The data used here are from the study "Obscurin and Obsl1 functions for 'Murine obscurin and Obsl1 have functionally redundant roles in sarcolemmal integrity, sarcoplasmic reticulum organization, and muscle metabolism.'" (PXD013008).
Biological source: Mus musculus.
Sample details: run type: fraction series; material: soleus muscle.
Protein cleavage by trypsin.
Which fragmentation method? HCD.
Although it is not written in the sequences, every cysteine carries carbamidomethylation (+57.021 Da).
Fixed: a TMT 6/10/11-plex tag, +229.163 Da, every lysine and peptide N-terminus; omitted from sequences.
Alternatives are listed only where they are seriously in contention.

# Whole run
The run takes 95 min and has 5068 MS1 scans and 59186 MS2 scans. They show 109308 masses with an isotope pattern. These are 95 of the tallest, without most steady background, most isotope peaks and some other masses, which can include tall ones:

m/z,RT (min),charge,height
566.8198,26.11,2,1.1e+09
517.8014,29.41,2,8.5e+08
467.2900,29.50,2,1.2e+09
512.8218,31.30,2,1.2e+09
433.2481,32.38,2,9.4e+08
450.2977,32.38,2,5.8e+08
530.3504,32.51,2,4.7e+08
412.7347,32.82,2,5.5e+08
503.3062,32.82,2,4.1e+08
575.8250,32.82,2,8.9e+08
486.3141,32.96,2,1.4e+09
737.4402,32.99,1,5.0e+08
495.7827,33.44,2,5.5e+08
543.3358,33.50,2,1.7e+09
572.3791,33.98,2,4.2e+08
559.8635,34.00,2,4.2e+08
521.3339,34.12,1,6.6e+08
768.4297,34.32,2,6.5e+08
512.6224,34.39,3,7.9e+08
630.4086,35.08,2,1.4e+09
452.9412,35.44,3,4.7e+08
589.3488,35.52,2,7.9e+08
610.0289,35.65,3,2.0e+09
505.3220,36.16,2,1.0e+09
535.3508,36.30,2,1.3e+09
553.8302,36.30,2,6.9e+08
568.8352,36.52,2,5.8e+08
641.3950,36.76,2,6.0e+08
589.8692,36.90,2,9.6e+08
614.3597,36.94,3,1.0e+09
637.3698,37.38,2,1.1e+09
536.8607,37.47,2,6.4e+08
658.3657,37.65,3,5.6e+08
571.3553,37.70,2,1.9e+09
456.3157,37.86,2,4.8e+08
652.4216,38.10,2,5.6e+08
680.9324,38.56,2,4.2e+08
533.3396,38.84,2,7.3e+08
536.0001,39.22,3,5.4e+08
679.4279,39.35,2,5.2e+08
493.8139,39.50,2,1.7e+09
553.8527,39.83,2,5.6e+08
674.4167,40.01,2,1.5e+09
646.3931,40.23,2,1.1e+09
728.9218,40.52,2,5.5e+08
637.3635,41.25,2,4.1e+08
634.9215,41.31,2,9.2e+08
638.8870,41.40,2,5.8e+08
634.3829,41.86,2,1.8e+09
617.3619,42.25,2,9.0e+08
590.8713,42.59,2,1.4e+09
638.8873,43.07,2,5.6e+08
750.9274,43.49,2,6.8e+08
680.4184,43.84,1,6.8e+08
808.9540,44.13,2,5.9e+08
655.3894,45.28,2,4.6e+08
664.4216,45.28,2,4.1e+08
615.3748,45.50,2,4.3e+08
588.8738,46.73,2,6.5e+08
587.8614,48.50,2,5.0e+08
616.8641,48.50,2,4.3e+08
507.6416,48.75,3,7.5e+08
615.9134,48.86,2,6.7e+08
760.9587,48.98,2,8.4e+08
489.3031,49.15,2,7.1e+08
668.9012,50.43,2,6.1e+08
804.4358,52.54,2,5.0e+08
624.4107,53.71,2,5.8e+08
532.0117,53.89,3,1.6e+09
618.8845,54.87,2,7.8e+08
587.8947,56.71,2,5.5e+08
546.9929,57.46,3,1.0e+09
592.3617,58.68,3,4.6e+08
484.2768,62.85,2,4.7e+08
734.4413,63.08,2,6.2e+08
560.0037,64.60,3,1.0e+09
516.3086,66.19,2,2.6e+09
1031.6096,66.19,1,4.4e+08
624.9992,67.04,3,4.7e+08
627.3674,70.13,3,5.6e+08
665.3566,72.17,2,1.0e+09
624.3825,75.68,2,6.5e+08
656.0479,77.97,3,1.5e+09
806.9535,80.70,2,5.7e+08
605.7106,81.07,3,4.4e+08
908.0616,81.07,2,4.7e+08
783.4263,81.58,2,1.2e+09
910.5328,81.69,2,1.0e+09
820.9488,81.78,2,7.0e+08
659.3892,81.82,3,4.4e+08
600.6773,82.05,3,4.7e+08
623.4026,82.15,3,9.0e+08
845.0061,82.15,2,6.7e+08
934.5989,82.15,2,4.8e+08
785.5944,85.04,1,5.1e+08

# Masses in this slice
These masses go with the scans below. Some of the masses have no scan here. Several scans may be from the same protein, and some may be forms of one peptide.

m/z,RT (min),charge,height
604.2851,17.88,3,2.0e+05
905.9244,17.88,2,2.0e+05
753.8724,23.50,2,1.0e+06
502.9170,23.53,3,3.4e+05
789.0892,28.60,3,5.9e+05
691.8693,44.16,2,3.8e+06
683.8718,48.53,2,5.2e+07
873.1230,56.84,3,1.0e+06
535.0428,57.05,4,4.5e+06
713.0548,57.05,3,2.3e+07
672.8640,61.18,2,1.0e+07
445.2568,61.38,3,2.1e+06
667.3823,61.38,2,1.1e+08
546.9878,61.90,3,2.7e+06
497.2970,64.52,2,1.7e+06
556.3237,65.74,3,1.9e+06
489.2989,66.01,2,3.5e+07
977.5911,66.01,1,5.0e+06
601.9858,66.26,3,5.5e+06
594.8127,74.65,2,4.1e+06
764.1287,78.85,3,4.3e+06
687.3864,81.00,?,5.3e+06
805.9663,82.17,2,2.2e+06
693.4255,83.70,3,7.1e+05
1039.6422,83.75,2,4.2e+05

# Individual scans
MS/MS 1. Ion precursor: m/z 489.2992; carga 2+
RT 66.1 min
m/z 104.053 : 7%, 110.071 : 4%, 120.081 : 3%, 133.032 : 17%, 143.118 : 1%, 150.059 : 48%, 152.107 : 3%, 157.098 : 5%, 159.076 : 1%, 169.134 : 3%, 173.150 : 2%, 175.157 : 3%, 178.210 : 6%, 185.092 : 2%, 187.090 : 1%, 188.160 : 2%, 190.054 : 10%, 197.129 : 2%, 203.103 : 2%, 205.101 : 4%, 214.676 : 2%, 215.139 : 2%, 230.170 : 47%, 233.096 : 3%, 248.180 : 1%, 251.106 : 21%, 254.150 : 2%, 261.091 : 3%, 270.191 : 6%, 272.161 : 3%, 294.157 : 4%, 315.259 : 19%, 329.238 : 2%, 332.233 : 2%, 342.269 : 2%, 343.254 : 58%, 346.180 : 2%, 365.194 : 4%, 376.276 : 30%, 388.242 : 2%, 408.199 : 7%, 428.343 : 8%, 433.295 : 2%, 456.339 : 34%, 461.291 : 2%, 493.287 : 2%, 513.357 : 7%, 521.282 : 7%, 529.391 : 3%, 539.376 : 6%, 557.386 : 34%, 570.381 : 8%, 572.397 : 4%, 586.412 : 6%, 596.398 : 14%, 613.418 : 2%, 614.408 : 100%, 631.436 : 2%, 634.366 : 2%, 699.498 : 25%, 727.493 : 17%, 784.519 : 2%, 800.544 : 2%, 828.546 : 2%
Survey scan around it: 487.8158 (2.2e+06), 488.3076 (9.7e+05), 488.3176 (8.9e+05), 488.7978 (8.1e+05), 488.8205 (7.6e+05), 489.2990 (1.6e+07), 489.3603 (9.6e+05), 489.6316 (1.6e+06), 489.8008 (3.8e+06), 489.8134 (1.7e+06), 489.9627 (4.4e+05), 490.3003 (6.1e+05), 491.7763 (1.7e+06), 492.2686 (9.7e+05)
Peptide: LITGLTM [95%]; LLTGLTM [5%]
I/L variants: identical fragment masses.
Source protein: NADH-ubiquinone oxidoreductase chain 4 (Mtnd4, P03911) (or a close relative)
Assignments for the first candidate:
| m/z | ion |
|---|---|
| 104.053 | imm. M |
| 150.059 | y1 |
| 159.076 | int TG |
| 197.129 | int IT-H2O |
| 215.139 | int IT |
| 230.170 | tag ion |
| 233.096 | y2-H2O |
| 251.106 | y2 |
| 254.150 | int ITG-H2O |
| 272.161 | int ITG |
| 315.259 | a1 |
| 343.254 | b1 |
| 346.180 | y3-H2O |
| 428.343 | a2 |
| 456.339 | b2 |
| 529.391 | a3 |
| 539.376 | b3-H2O |
| 557.386 | b3 |
| 586.412 | a4 |
| 596.398 | b4-H2O |
| 614.408 | b4 |
| 699.498 | a5 |
| 727.493 | b5 |
| 800.544 | a6 |
| 828.546 | b6 |

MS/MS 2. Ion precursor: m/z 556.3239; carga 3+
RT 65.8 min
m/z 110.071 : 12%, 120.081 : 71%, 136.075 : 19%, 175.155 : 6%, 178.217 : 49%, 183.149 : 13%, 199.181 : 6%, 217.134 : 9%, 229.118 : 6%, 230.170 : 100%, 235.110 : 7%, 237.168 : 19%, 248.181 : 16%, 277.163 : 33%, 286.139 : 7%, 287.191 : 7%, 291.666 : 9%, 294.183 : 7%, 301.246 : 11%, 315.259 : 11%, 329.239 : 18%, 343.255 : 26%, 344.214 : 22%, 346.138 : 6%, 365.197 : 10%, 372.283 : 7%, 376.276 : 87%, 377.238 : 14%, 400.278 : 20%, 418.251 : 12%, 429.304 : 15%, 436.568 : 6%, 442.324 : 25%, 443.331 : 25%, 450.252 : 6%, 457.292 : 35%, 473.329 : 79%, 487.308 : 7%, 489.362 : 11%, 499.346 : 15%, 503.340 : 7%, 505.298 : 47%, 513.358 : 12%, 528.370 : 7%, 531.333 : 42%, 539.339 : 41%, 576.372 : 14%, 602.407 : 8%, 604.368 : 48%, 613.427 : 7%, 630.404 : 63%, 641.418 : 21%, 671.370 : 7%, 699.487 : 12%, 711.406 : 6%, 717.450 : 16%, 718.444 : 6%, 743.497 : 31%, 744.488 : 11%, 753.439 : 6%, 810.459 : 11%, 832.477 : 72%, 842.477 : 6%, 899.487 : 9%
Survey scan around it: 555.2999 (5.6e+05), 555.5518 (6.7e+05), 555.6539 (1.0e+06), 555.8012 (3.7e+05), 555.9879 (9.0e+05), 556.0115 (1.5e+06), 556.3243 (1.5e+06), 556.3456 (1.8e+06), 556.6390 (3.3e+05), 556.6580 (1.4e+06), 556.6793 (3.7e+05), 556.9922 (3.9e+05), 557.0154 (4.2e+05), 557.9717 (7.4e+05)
Peptide: FQVLDFTNPK [99%]
Source protein: Large ribosomal subunit protein uL1m (Mrpl1, Q99N96)
Assignments:
| m/z | ion |
|---|---|
| 120.081 | imm. F |
| 230.170 | tag ion |
| 237.168 | y2 2+ |
| 376.276 | y1 |
| 377.238 | b1 |
| 418.251 | y5 2+ |
| 473.329 | y2 |
| 505.298 | b2 |
| 576.372 | a3 |
| 604.368 | b3 |
| 717.450 | b4 |
| 832.477 | b5 |

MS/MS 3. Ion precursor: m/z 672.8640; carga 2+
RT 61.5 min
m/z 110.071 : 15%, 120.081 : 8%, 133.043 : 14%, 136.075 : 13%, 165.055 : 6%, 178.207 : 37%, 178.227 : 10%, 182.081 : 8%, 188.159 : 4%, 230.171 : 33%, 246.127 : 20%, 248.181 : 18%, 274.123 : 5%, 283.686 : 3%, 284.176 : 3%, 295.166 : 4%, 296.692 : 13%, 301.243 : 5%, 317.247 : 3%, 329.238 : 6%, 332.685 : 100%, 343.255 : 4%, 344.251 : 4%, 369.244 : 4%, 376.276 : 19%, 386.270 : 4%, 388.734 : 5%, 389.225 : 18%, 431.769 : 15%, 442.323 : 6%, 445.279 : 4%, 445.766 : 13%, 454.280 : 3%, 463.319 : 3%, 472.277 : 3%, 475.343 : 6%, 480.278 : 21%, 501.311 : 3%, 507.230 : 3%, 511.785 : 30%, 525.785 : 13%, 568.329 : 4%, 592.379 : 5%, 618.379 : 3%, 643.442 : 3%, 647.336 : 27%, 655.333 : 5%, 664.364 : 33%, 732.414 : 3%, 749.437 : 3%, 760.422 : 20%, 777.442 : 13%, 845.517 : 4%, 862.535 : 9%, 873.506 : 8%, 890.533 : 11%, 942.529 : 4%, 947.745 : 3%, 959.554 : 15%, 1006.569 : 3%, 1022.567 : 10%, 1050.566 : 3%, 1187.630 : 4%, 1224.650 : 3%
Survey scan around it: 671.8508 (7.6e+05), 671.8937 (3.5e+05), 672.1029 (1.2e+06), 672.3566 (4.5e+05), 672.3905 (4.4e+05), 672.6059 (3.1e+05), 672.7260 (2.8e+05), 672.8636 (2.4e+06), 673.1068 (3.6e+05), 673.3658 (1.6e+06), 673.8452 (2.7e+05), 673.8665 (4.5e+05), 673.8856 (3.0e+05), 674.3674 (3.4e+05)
Peptide: RYDLLCLY [99%]
Source protein: Calsequestrin-2 (Casq2, O09161)
Assignments:
| m/z | ion |
|---|---|
| 133.043 | imm. C(cam) |
| 136.075 | imm. Y |
| 182.081 | y1 |
| 230.171 | tag ion |
| 295.166 | y2 |
| 386.270 | b1 |
| 389.225 | b4 2+ |
| 445.766 | b5 2+ |
| 525.785 | b6 2+ |
| 647.336 | b3-NH3 |
| 664.364 | b3 |
| 760.422 | b4-NH3 |
| 777.442 | b4 |
| 862.535 | a5 |
| 873.506 | b5-NH3 |
| 890.533 | b5 |
| 1022.567 | a6 |
| 1050.566 | b6 |

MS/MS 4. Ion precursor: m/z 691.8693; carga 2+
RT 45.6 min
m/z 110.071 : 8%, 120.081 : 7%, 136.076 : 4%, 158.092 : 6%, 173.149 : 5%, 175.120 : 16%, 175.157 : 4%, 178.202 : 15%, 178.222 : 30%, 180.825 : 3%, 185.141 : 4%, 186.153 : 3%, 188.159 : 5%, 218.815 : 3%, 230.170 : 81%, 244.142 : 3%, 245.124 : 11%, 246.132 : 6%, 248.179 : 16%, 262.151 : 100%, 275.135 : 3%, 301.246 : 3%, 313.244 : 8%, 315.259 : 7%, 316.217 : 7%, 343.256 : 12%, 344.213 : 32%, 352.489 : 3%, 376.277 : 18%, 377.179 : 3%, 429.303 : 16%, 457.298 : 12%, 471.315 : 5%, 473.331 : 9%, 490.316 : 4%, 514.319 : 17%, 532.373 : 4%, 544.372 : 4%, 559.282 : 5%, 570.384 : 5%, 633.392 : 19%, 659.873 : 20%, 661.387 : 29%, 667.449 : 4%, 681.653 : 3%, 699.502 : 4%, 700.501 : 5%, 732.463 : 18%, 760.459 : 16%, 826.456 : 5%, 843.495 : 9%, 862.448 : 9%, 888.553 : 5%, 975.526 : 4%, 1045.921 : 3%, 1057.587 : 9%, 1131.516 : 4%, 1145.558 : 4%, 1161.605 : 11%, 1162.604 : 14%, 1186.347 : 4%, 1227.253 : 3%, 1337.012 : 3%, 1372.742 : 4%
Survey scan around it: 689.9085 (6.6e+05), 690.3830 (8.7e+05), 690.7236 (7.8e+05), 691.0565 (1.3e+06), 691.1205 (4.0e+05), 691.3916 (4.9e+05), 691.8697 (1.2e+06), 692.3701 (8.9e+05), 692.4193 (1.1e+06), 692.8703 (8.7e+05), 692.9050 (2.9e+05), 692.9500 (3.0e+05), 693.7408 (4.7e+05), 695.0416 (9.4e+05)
Peptide: NIGFVM(ox)VDSR [99%]
Source protein: Calsequestrin-2 (Casq2, O09161)
Assignments:
| m/z | ion |
|---|---|
| 120.081 | imm. F |
| 158.092 | y1-NH3 |
| 175.120 | y1 |
| 230.170 | tag ion |
| 244.142 | y2-H2O |
| 245.124 | y2-NH3 |
| 262.151 | y2 |
| 316.217 | a1 |
| 344.213 | b1 |
| 377.179 | y3 |
| 429.303 | a2 |
| 457.298 | b2 |
| 514.319 | b3 |
| 559.282 | y5-CH4SO |
| 633.392 | a4 |
| 659.873 | prec-CH4SO 2+ |
| 661.387 | b4 |
| 732.463 | a5 |
| 760.459 | b5 |
| 843.495 | b6-CH4SO |
| 862.448 | y8-CH4SO |
| 975.526 | y9-CH4SO |
| 1057.587 | b8-CH4SO |

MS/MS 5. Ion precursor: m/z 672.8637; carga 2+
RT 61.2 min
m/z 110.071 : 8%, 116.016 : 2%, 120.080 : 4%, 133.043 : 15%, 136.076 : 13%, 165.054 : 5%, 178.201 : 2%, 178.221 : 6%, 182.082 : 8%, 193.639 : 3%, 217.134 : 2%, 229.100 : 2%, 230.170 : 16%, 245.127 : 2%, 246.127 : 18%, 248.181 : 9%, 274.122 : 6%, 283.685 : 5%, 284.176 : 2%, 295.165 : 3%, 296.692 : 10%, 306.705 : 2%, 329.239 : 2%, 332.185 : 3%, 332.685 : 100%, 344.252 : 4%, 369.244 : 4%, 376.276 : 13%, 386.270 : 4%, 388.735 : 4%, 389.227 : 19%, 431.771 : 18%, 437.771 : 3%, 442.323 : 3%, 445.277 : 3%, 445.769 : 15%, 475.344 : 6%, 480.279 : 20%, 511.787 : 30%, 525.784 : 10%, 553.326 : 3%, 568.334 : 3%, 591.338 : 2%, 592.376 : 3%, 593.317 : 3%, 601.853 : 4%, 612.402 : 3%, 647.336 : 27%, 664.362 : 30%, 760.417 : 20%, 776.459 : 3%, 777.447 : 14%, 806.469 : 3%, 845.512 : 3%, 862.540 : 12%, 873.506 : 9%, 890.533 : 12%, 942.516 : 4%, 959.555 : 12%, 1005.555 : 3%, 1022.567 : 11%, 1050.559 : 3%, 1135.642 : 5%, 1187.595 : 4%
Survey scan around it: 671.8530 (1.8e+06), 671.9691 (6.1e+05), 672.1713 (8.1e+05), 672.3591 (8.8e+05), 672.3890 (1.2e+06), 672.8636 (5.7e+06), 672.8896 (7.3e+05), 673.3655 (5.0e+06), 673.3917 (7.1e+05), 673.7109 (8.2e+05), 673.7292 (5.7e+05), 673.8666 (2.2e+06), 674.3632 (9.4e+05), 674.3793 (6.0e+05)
The same precursor as scan 3 and at about the same time. The peaks in common include that scan's b4, b4 2+, b5, b5 2+, b6, b6 2+, y1 and y2.
Peptide: RYDLLCLY [99%]
Source protein: Calsequestrin-2 (Casq2, O09161)
Assignments:
| m/z | ion |
|---|---|
| 133.043 | imm. C(cam) |
| 136.076 | imm. Y |
| 182.082 | y1 |
| 230.170 | tag ion |
| 295.165 | y2 |
| 386.270 | b1 |
| 389.227 | b4 2+ |
| 445.769 | b5 2+ |
| 525.784 | b6 2+ |
| 647.336 | b3-NH3 |
| 664.362 | b3 |
| 760.417 | b4-NH3 |
| 777.447 | b4 |
| 862.540 | a5 |
| 873.506 | b5-NH3 |
| 890.533 | b5 |
| 1022.567 | a6 |
| 1050.559 | b6 |

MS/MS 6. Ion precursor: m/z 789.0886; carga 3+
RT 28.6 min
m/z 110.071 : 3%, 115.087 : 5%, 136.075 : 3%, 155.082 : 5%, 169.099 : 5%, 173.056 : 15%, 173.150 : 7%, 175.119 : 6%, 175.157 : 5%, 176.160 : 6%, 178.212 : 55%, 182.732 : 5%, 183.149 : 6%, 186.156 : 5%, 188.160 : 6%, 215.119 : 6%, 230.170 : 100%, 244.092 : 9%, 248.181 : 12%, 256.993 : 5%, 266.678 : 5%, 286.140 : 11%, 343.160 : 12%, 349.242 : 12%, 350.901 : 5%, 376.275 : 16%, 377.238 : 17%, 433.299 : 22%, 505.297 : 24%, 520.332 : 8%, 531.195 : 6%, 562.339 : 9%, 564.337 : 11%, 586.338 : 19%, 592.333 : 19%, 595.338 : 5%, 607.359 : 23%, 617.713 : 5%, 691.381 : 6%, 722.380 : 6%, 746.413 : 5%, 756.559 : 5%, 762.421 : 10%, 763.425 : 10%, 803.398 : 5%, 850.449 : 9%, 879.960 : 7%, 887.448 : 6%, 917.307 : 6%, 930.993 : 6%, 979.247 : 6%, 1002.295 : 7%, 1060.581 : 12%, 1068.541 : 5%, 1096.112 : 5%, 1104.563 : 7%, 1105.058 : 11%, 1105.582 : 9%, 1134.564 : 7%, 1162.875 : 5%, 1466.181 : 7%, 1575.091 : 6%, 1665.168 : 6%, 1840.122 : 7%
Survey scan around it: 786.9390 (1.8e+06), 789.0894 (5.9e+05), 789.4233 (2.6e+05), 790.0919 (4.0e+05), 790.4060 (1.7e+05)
Peptide: FQSPGTQSSRPIQDSSGK [99%]
Source protein: Aldehyde dehydrogenase family 16 member A1 (Aldh16a1, Q571I9)
Assignments:
| m/z | ion |
|---|---|
| 230.170 | tag ion |
| 343.160 | int SPGT |
| 349.242 | a1 |
| 376.275 | y1 |
| 377.238 | b1 |
| 433.299 | y2 |
| 505.297 | b2 |
| 520.332 | y3 |
| 564.337 | a3 |
| 592.333 | b3 |
| 607.359 | y4 |
| 722.380 | y5 |
| 746.413 | b5 |
| 850.449 | y6 |
| 879.960 | b14 2+ |
| 930.993 | y16 2+ |
| 1060.581 | y8 |

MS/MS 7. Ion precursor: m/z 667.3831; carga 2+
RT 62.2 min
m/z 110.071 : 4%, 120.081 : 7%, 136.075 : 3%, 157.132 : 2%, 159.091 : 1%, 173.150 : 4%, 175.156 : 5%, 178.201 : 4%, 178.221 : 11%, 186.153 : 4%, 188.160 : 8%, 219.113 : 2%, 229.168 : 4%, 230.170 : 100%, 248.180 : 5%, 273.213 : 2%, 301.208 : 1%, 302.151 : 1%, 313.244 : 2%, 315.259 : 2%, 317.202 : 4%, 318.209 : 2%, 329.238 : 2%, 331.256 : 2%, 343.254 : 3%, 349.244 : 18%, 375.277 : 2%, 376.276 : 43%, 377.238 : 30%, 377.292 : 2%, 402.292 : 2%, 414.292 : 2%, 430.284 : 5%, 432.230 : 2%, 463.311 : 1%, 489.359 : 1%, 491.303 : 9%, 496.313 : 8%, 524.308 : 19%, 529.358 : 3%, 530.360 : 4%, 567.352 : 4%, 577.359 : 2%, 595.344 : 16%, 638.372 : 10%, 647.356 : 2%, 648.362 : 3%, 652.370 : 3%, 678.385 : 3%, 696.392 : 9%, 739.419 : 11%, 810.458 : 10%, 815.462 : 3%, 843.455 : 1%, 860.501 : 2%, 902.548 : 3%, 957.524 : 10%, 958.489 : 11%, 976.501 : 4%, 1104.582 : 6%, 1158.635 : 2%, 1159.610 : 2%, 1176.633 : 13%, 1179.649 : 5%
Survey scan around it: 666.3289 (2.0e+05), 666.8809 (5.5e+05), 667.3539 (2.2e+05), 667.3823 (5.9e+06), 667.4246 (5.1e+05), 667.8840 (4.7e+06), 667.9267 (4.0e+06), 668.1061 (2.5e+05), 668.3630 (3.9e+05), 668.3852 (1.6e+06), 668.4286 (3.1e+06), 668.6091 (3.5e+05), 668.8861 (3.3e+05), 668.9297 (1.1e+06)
Peptide: FFATFDK [99%]
Source protein: Calsequestrin-2 (Casq2, O09161)
Assignments:
| m/z | ion |
|---|---|
| 120.081 | imm. F |
| 219.113 | int FA |
| 230.170 | tag ion |
| 349.244 | a1 |
| 376.276 | y1 |
| 377.238 | b1 |
| 491.303 | y2 |
| 496.313 | a2 |
| 524.308 | b2 |
| 567.352 | a3 |
| 595.344 | b3 |
| 638.372 | y3 |
| 678.385 | b4-H2O |
| 696.392 | b4 |
| 739.419 | y4 |
| 810.458 | y5 |
| 815.462 | a5 |
| 843.455 | b5 |
| 957.524 | y6 |
| 958.489 | b6 |

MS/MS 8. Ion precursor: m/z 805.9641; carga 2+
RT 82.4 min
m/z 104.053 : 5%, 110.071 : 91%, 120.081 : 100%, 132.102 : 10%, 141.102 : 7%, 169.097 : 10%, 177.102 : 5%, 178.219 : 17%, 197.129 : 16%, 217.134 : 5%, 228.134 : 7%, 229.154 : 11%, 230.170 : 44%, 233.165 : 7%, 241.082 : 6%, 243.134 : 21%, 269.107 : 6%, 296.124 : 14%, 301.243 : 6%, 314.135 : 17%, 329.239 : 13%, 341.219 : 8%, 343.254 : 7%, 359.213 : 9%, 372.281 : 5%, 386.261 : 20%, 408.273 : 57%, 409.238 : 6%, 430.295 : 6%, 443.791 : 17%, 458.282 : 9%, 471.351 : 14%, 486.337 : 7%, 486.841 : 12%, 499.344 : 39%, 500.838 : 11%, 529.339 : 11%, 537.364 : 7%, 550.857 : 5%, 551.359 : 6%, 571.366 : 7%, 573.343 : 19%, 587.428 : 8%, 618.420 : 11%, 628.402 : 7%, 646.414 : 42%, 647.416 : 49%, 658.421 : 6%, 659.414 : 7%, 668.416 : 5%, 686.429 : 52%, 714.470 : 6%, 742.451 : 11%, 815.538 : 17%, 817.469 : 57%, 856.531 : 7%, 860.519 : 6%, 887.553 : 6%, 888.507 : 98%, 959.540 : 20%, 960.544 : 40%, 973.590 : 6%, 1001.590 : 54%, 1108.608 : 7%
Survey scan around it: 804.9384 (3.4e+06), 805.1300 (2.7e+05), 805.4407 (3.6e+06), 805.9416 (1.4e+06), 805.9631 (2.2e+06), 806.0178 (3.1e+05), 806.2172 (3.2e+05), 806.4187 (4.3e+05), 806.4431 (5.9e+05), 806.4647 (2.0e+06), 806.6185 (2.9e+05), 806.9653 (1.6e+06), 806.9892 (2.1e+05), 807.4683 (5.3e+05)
Peptide: ELTLMALHMIPL [99%]
Source protein: NADH-ubiquinone oxidoreductase chain 4 (Mtnd4, P03911)
Assignments:
| m/z | ion |
|---|---|
| 104.053 | imm. M |
| 110.071 | imm. H |
| 132.102 | y1 |
| 229.154 | y2 |
| 230.170 | tag ion |
| 359.213 | b1 |
| 573.343 | b3 |
| 668.416 | b4-H2O |
| 686.429 | b4 |
| 817.469 | b5 |
| 888.507 | b6 |
| 973.590 | a7 |
| 1001.590 | b7 |

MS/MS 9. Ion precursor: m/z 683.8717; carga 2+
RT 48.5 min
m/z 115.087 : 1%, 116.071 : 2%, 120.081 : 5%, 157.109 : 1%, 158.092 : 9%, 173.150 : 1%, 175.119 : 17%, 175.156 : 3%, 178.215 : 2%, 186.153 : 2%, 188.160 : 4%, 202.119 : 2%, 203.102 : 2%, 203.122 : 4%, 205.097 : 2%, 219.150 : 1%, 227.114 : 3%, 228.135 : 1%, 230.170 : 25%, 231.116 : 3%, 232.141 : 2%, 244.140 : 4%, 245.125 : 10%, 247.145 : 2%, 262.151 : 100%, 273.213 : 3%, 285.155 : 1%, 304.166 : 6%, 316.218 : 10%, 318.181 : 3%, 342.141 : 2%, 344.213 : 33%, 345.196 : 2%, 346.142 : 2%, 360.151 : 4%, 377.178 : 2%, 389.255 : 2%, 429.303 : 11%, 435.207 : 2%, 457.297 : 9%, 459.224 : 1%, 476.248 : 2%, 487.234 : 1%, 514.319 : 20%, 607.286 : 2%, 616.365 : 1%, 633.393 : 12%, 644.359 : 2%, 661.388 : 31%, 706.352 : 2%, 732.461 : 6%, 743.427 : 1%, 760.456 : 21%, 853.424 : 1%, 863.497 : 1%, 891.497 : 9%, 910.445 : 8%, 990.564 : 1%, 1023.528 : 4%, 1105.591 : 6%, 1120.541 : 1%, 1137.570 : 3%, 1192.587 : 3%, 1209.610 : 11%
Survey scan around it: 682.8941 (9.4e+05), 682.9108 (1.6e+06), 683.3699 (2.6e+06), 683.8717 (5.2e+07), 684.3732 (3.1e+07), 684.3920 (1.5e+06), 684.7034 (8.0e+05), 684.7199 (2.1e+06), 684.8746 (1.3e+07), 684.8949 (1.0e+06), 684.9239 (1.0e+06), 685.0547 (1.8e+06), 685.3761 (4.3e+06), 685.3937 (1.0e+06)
Against scan 4, the neutral mass is about 16.00 Da lighter. Shared peaks include scan 4's b1, b2, b3, b4, b5, y1, y2 and y3.
Peptide: NIGFVMVDSR [99%]
Source protein: Calsequestrin-2 (Casq2, O09161)
Assignments:
| m/z | ion |
|---|---|
| 120.081 | imm. F |
| 157.109 | y1-H2O |
| 158.092 | y1-NH3 |
| 175.119 | y1 |
| 203.122 | int VM-CO |
| 205.097 | int GF |
| 219.150 | int FV-CO |
| 230.170 | tag ion |
| 231.116 | int VM |
| 244.140 | y2-H2O |
| 245.125 | y2-NH3 |
| 247.145 | int FV |
| 262.151 | y2 |
| 304.166 | int GFV |
| 316.218 | a1 |
| 318.181 | int IGF |
| 344.213 | b1 |
| 346.142 | int MVD |
| 360.151 | y3-NH3 |
| 377.178 | y3 |
| 429.303 | a2 |
| 435.207 | int GFVM |
| 457.297 | b2 |
| 459.224 | y4-NH3 |
| 476.248 | y4 |
| 514.319 | b3 |
| 607.286 | y5 |
| 633.393 | a4 |
| 644.359 | b4-NH3 |
| 661.388 | b4 |
| 706.352 | y6 |
| 732.461 | a5 |
| 743.427 | b5-NH3 |
| 760.456 | b5 |
| 853.424 | y7 |
| 863.497 | a6 |
| 891.497 | b6 |
| 910.445 | y8 |
| 990.564 | b7 |
| 1023.528 | y9 |
| 1105.591 | b8 |

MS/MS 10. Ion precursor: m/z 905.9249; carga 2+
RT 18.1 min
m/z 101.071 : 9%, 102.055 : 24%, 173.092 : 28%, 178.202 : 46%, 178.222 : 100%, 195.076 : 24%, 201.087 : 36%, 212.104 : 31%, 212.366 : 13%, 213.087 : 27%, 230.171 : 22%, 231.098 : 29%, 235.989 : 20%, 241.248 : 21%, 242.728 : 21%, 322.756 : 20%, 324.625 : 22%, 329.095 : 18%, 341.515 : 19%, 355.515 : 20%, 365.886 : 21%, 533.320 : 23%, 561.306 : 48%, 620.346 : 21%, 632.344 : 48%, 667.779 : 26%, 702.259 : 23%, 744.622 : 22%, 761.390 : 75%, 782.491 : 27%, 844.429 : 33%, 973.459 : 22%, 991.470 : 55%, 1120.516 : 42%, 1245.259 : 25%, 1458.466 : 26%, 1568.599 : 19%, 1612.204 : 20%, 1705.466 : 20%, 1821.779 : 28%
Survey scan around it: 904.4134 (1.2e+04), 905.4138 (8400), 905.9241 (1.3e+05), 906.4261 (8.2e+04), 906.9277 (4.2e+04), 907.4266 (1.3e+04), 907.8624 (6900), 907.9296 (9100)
Peptide: TTEAETEETQTAEAA [90%]
Source protein: Large ribosomal subunit protein uL1m (Mrpl1, Q99N96)
Assignments:
| m/z | ion |
|---|---|
| 101.071 | imm. Q |
| 102.055 | imm. E |
| 230.171 | tag ion |
| 561.306 | b3 |
| 632.344 | b4 |
| 761.390 | b5 |
| 844.429 | b6-H2O |
| 973.459 | b7-H2O |
| 991.470 | b7 |
| 1120.516 | b8 |

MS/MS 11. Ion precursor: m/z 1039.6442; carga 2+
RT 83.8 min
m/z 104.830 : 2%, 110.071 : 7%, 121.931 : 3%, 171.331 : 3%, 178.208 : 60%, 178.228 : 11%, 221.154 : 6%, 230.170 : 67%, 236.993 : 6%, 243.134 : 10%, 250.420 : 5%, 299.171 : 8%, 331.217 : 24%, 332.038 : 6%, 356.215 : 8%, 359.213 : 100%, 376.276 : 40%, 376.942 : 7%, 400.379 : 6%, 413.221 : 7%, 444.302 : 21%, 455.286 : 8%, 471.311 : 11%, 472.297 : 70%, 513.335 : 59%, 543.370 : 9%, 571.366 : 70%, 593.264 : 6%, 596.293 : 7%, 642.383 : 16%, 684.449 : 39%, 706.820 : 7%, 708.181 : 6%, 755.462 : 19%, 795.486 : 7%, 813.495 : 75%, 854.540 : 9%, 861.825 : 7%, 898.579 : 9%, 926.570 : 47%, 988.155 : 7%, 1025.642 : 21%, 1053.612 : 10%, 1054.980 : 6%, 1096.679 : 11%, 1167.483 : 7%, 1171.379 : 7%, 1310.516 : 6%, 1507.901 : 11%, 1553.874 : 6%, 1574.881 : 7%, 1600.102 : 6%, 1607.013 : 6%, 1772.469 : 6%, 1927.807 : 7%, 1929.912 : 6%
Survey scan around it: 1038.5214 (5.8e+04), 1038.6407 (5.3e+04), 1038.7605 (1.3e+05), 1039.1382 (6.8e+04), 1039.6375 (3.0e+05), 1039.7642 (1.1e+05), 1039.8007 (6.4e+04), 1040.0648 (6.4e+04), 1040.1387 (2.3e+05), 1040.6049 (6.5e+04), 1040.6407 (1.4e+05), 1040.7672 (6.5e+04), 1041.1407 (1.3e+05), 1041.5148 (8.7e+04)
Peptide: EIVLELVAQVLEHK [90%]
Source protein: Calsequestrin-2 (Casq2, O09161)
Assignments:
| m/z | ion |
|---|---|
| 110.071 | imm. H |
| 230.170 | tag ion |
| 243.134 | int LE |
| 299.171 | int VAQ |
| 331.217 | a1 |
| 356.215 | int LEL |
| 359.213 | b1 |
| 376.276 | y1 |
| 444.302 | a2 |
| 455.286 | int IVLE |
| 472.297 | b2 |
| 513.335 | y2 |
| 543.370 | a3 |
| 571.366 | b3 |
| 642.383 | y3 |
| 684.449 | b4 |
| 755.462 | y4 |
| 795.486 | b5-H2O |
| 813.495 | b5 |
| 854.540 | y5 |
| 898.579 | a6 |
| 926.570 | b6 |
| 1025.642 | b7 |
| 1053.612 | y7 |
| 1096.679 | b8 |
| 1507.901 | y11 |

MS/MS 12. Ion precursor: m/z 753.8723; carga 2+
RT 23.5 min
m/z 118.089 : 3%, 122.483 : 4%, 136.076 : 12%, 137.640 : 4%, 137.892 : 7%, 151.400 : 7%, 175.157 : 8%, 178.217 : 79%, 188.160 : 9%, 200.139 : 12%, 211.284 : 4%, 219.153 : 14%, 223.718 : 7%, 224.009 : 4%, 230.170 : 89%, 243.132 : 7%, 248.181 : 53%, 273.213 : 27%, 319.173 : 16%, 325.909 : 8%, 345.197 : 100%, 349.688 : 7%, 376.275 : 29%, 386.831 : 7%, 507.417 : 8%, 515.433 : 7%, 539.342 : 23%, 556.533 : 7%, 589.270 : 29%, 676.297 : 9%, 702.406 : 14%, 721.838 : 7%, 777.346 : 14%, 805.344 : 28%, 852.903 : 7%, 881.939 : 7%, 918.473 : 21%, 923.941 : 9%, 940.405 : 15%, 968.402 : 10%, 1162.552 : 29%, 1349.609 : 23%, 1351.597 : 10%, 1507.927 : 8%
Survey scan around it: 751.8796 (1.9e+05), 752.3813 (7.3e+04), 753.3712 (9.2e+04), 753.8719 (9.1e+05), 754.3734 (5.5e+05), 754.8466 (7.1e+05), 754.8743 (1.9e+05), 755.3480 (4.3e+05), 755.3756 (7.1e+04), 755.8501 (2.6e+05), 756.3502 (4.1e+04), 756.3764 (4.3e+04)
Peptide: N(deam)EDSEYYK [99%]
Source protein: Calsequestrin-2 (Casq2, O09161)
Assignments:
| m/z | ion |
|---|---|
| 136.076 | imm. Y |
| 230.170 | tag ion |
| 345.197 | b1 |
| 376.275 | y1 |
| 539.342 | y2 |
| 589.270 | b3 |
| 676.297 | b4 |
| 702.406 | y3 |
| 777.346 | a5 |
| 805.344 | b5 |
| 918.473 | y5 |
| 940.405 | a6 |
| 968.402 | b6 |
| 1162.552 | y7 |

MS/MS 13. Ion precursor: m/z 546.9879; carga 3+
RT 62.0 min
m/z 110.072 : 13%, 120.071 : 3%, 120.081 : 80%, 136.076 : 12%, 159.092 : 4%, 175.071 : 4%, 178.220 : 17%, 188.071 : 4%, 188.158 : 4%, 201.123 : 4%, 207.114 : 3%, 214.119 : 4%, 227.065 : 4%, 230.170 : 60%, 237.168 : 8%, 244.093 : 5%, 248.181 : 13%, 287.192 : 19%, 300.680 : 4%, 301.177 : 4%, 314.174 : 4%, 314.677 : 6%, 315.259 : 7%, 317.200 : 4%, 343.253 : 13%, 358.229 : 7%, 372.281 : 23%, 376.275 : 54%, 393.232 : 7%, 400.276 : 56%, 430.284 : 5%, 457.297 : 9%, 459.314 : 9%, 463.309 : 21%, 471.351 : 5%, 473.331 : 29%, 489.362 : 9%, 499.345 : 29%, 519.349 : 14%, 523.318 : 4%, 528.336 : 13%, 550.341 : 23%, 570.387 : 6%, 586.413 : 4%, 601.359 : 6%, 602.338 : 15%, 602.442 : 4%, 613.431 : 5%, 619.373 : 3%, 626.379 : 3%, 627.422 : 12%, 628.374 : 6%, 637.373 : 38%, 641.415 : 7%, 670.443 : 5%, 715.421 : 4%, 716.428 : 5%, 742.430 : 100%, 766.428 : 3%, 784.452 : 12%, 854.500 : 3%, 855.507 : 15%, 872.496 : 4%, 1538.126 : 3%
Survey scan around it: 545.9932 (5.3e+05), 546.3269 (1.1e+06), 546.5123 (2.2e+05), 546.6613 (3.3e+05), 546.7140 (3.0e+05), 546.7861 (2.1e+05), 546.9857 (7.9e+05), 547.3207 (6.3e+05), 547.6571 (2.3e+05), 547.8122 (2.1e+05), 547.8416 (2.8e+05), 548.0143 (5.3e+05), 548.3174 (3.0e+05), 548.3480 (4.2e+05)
Peptide: LGVQDLFSSSK [99%]
Source protein: Leukocyte elastase inhibitor A (Serpinb1a, Q9D154) (or a close relative)
Assignments:
| m/z | ion |
|---|---|
| 120.081 | imm. F |
| 175.071 | int SS |
| 230.170 | tag ion |
| 244.093 | int QD |
| 315.259 | a1 |
| 343.253 | b1 |
| 372.281 | a2 |
| 376.275 | y1 |
| 400.276 | b2 |
| 463.309 | y2 |
| 471.351 | a3 |
| 499.345 | b3 |
| 550.341 | y3 |
| 637.373 | y4 |
| 742.430 | b5 |
| 766.428 | y5-H2O |
| 855.507 | b6 |

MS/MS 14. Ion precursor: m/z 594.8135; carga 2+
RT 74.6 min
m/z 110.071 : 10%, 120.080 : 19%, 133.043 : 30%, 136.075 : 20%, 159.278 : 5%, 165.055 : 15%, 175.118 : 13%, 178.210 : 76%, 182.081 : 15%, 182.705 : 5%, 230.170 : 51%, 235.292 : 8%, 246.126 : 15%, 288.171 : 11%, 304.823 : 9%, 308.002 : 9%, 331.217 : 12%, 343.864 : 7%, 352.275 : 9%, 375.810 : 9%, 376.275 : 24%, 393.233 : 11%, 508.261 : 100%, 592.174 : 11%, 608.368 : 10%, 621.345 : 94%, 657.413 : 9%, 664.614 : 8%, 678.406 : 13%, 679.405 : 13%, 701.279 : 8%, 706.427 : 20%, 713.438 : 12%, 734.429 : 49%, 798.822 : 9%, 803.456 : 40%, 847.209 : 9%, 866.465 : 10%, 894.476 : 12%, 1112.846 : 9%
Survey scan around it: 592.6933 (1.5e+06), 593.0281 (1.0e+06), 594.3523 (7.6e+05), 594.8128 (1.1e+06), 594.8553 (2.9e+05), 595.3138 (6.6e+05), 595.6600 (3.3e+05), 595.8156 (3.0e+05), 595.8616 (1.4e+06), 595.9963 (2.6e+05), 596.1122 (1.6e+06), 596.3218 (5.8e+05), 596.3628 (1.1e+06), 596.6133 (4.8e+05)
Relative to scan 5, the neutral mass is about 156.10 Da lighter. Recurring here: that scan's y1. Shifted by that mass: scan 5's b3 to 508.261 (b2 here), b4 to 621.345 (b3 here), b5 to 734.429 (b4 here).
Peptide: YDLLCLY [99%]
Source protein: Calsequestrin-2 (Casq2, O09161)
Assignments:
| m/z | ion |
|---|---|
| 133.043 | imm. C(cam) |
| 136.075 | imm. Y |
| 182.081 | y1 |
| 230.170 | tag ion |
| 393.233 | b1 |
| 508.261 | b2 |
| 621.345 | b3 |
| 734.429 | b4 |

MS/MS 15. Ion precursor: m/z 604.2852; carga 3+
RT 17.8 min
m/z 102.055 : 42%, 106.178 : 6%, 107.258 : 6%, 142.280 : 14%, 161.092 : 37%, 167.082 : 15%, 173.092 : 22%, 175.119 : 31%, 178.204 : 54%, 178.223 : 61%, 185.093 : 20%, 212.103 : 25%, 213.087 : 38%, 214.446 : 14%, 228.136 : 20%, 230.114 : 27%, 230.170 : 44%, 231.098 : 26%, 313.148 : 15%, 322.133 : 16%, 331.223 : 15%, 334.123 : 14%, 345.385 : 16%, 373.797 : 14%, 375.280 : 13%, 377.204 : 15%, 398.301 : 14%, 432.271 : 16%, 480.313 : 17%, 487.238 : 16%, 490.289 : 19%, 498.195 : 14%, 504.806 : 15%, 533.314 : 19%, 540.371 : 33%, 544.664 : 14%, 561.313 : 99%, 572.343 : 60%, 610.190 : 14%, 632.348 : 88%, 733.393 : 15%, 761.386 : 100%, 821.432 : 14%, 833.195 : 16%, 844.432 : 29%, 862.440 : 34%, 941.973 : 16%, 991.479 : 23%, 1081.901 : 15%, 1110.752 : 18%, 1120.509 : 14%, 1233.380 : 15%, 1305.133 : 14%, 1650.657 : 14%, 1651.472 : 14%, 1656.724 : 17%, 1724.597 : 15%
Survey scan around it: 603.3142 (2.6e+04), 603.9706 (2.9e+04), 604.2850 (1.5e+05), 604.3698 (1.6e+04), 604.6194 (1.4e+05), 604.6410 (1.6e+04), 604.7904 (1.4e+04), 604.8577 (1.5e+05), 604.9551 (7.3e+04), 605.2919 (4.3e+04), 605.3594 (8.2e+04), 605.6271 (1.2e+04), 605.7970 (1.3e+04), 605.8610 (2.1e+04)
The same neutral mass as scan 10, in a different charge state and at about the same time. Shared peaks include scan 10's b3, b4, b5, b7 and b8.
Peptide: TTEAETEETQTAEAA [99%]
Source protein: Large ribosomal subunit protein uL1m (Mrpl1, Q99N96)
Assignments:
| m/z | ion |
|---|---|
| 102.055 | imm. E |
| 161.092 | y2 |
| 230.170 | tag ion |
| 331.223 | b1 |
| 432.271 | b2 |
| 533.314 | a3 |
| 561.313 | b3 |
| 632.348 | b4 |
| 733.393 | a5 |
| 761.386 | b5 |
| 844.432 | b6-H2O |
| 862.440 | b6 |
| 991.479 | b7 |
| 1120.509 | b8 |

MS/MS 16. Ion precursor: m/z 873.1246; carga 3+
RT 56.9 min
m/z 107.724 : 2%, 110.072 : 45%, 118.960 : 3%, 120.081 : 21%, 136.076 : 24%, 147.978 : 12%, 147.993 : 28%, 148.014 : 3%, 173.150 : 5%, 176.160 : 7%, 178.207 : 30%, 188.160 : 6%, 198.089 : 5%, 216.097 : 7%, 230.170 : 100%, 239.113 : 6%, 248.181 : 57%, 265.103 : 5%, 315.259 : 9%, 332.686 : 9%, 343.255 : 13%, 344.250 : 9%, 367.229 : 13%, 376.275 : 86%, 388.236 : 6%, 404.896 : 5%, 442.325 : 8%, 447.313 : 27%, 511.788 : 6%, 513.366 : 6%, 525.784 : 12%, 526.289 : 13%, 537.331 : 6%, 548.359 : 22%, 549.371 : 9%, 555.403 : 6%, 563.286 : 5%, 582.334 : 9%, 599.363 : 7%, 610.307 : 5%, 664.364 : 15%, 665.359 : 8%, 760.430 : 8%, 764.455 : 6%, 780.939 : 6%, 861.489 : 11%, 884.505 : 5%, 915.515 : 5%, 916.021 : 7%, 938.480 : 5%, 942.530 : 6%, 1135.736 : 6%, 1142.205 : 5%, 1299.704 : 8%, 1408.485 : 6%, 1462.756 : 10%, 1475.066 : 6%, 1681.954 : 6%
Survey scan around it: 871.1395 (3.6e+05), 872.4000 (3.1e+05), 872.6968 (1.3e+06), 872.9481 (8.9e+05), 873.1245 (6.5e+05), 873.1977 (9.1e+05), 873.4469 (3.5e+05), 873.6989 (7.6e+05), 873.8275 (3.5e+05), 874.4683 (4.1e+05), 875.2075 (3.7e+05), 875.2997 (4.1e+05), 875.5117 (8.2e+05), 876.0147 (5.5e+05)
Peptide: RYDLLCLYYHEPVSSDK via the M+1 peak [70%]
Source protein: Calsequestrin-2 (Casq2, O09161), if the peptide is right
Assignments:
| m/z | ion |
|---|---|
| 110.072 | imm. H |
| 136.076 | imm. Y |
| 230.170 | tag ion |
| 332.686 | b3 2+ |
| 376.275 | y1 |
| 525.784 | b6 2+ |
| 526.289 | b6 2+ iso1 |
| 582.334 | b7 2+ |
| 664.364 | b3 |
| 665.359 | y4 |
| 760.430 | b4-NH3 |
| 861.489 | y6 |

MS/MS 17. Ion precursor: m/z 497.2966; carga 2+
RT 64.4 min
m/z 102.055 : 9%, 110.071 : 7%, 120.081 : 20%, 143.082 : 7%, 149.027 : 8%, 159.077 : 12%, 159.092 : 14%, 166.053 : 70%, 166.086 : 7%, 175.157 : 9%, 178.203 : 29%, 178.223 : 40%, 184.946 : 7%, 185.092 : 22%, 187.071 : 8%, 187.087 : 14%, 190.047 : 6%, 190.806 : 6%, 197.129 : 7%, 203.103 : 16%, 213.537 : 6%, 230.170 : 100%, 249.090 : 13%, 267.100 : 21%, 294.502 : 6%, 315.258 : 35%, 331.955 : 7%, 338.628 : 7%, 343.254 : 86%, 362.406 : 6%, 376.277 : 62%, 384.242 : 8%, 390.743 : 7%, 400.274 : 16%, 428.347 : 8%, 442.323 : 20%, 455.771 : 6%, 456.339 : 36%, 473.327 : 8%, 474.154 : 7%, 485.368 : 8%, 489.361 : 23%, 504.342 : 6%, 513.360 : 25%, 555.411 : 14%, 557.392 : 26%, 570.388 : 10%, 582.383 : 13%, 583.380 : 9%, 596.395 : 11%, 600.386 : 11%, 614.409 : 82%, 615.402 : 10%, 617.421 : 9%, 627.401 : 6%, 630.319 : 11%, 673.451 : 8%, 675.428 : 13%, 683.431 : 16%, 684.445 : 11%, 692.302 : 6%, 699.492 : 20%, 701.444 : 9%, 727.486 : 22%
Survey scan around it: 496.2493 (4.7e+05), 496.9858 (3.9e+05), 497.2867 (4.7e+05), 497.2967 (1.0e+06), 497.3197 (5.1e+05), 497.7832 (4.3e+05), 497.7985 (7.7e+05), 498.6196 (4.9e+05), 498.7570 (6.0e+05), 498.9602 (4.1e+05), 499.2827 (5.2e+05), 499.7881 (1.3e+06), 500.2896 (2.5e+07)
Against scan 1, this peptide measures about 15.99 Da heavier. Recurring here: scan 1's b1, b2, b3, b4 and b5. Moved by the same mass: scan 1's y1 to 166.053, y2 to 267.100.
Peptide: LITGLTM(ox) [95%]; LLTGLTM(ox) [5%]
I/L variants: identical fragment masses.
Source protein: NADH-ubiquinone oxidoreductase chain 4 (Mtnd4, P03911) (or a close relative)
Assignments for the first candidate:
| m/z | ion |
|---|---|
| 102.055 | y1-CH4SO |
| 166.053 | y1 |
| 203.103 | y2-CH4SO |
| 230.170 | tag ion |
| 249.090 | y2-H2O |
| 267.100 | y2 |
| 315.258 | a1 |
| 343.254 | b1 |
| 428.347 | a2 |
| 456.339 | b2 |
| 557.392 | b3 |
| 596.395 | b4-H2O |
| 614.409 | b4 |
| 699.492 | a5 |
| 727.486 | b5 |

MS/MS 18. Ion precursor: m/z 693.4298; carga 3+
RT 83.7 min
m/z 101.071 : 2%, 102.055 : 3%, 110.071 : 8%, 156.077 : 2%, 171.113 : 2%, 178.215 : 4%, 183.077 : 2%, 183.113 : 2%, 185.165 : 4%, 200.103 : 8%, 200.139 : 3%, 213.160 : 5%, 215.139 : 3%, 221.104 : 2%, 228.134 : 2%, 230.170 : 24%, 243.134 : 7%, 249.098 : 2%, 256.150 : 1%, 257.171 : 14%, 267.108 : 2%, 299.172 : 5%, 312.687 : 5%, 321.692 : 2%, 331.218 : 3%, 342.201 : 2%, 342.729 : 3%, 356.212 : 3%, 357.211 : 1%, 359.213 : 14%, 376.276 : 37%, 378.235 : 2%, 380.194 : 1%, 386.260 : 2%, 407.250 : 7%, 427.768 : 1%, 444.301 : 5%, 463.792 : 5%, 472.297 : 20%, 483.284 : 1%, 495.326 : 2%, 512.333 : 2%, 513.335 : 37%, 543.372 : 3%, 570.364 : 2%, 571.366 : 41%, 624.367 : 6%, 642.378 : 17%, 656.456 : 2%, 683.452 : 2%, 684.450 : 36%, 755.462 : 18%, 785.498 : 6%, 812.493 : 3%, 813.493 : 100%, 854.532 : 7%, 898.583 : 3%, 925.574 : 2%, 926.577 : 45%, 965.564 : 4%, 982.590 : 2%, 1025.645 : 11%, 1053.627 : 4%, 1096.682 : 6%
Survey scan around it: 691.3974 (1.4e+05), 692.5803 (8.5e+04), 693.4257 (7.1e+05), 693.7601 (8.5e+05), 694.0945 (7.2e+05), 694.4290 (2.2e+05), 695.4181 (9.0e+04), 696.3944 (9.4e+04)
Same neutral mass as scan 11, in a different charge state and at about the same time. The peaks in common include scan 11's b7, b8, y1, y2, y3, y4, y5 and y7.
Peptide: EIVLELVAQVLEHK [99%]
Source protein: Calsequestrin-2 (Casq2, O09161)
Assignments:
| m/z | ion |
|---|---|
| 101.071 | imm. Q |
| 102.055 | imm. E |
| 110.071 | imm. H |
| 171.113 | int VA |
| 185.165 | int IV-CO |
| 200.103 | int AQ |
| 200.139 | int QV-CO |
| 213.160 | int IV |
| 215.139 | int LE-CO |
| 228.134 | int QV |
| 230.170 | tag ion |
| 243.134 | int LE |
| 249.098 | int EH-H2O |
| 257.171 | y2 2+ |
| 267.108 | int EH |
| 299.172 | int VAQ |
| 312.687 | y3-H2O 2+ |
| 321.692 | y3 2+ |
| 331.218 | a1 |
| 342.201 | int VLE |
| 359.213 | b1 |
| 376.276 | y1 |
| 378.235 | y4 2+ |
| 380.194 | int LEH |
| 427.768 | y5 2+ |
| 444.301 | a2 |
| 472.297 | b2 |
| 483.284 | y6-NH3 2+ |
| 495.326 | y2-H2O |
| 513.335 | y2 |
| 543.372 | a3 |
| 571.366 | b3 |
| 624.367 | y3-H2O |
| 642.378 | y3 |
| 656.456 | a4 |
| 684.450 | b4 |
| 755.462 | y4 |
| 785.498 | a5 |
| 813.493 | b5 |
| 854.532 | y5 |
| 898.583 | a6 |
| 926.577 | b6 |
| 965.564 | y6-NH3 |
| 982.590 | y6 |
| 1025.645 | b7 |
| 1053.627 | y7 |
| 1096.682 | b8 |

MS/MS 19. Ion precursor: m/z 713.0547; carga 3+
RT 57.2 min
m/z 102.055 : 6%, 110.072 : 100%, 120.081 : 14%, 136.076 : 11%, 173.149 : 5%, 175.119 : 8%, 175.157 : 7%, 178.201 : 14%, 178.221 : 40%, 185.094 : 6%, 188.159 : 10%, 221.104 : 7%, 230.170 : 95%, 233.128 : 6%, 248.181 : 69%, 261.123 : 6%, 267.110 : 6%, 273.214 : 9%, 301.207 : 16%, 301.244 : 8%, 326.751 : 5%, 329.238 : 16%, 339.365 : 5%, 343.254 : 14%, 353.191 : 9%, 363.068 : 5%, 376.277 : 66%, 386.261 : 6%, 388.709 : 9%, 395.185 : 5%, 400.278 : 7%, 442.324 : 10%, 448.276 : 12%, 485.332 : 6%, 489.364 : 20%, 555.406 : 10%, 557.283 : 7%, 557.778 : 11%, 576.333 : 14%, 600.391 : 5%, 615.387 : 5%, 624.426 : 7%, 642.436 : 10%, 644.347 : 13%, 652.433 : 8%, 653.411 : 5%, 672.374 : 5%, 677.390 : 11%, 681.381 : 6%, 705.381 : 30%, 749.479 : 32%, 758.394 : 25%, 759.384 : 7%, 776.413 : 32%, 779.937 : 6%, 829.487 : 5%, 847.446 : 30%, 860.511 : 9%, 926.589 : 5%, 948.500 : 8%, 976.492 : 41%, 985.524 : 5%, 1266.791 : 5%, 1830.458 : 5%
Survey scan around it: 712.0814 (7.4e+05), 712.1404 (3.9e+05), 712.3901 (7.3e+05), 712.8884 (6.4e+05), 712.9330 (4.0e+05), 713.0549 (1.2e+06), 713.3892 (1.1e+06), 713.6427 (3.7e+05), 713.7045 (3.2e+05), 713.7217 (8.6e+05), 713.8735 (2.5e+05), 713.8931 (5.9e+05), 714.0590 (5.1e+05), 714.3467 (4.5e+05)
Peptide: AFQEAAEHFQPYIK [99%]
Source protein: Calsequestrin-2 (Casq2, O09161)
Assignments:
| m/z | ion |
|---|---|
| 102.055 | imm. E |
| 110.072 | imm. H |
| 120.081 | imm. F |
| 136.076 | imm. Y |
| 230.170 | tag ion |
| 233.128 | int PY-CO |
| 261.123 | int PY |
| 267.110 | int EH |
| 273.214 | a1 |
| 301.207 | b1 |
| 376.277 | y1 |
| 448.276 | b2 |
| 489.364 | y2 |
| 557.283 | b8 2+ |
| 576.333 | b3 |
| 652.433 | y3 |
| 672.374 | y9-H2O 2+ |
| 681.381 | y9 2+ |
| 705.381 | b4 |
| 749.479 | y4 |
| 758.394 | b5-H2O |
| 759.384 | b5-NH3 |
| 776.413 | b5 |
| 847.446 | b6 |
| 860.511 | y5-NH3 |
| 948.500 | a7 |
| 976.492 | b7 |

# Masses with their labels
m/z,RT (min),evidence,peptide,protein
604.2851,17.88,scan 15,TTEAETEETQTAEAA,Mrpl1
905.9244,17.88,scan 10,TTEAETEETQTAEAA,Mrpl1
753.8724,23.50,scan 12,N(deam)EDSEYYK,Casq2
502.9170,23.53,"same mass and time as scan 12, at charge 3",N(deam)EDSEYYK,Casq2
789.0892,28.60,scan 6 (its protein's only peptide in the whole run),FQSPGTQSSRPIQDSSGK,Aldh16a1 (rests on one peptide)
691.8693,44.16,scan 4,NIGFVM(ox)VDSR,Casq2
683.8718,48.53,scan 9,NIGFVMVDSR,Casq2
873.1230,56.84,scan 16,RYDLLCLYYHEPVSSDK via the M+1 peak (uncertain),"Casq2, if the peptide is right"
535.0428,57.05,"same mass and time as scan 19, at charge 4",AFQEAAEHFQPYIK,Casq2
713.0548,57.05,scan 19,AFQEAAEHFQPYIK,Casq2
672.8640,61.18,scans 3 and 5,RYDLLCLY,Casq2
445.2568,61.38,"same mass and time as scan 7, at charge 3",FFATFDK,Casq2
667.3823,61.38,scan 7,FFATFDK,Casq2
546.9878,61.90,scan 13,LGVQDLFSSSK,Serpinb1a (or a close relative)
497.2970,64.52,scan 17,LITGLTM(ox),Mtnd4 (or a close relative)
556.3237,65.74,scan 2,FQVLDFTNPK,Mrpl1
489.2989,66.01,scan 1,LITGLTM,Mtnd4 (or a close relative)
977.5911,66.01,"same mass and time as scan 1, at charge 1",LITGLTM,Mtnd4 (or a close relative)
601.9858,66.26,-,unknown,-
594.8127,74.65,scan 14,YDLLCLY,Casq2
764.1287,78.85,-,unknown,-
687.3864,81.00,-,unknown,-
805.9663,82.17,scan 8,ELTLMALHMIPL,Mtnd4
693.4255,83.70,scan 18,EIVLELVAQVLEHK,Casq2
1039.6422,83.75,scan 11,EIVLELVAQVLEHK,Casq2

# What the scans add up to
- Scans 1, 8 and 17: 2 peptides of NADH-ubiquinone oxidoreductase chain 4 (Mtnd4, P03911). These scans cover residues 433-444 and 453-459 of its 459 residues. 1 of the peptides could also come from a close relative.
- Scans 2, 10 and 15: 2 peptides of Large ribosomal subunit protein uL1m (Mrpl1, Q99N96). These scans cover residues 114-123 and 322-336 of its 336 residues.
- Scans 3, 4, 5, 7, 9, 11, 12, 14, 18 and 19: 7 peptides of Calsequestrin-2 (Casq2, O09161). These scans cover residues 48-55, 74-97 and 173-201 of its 415 residues. Scan 16 may belong here too.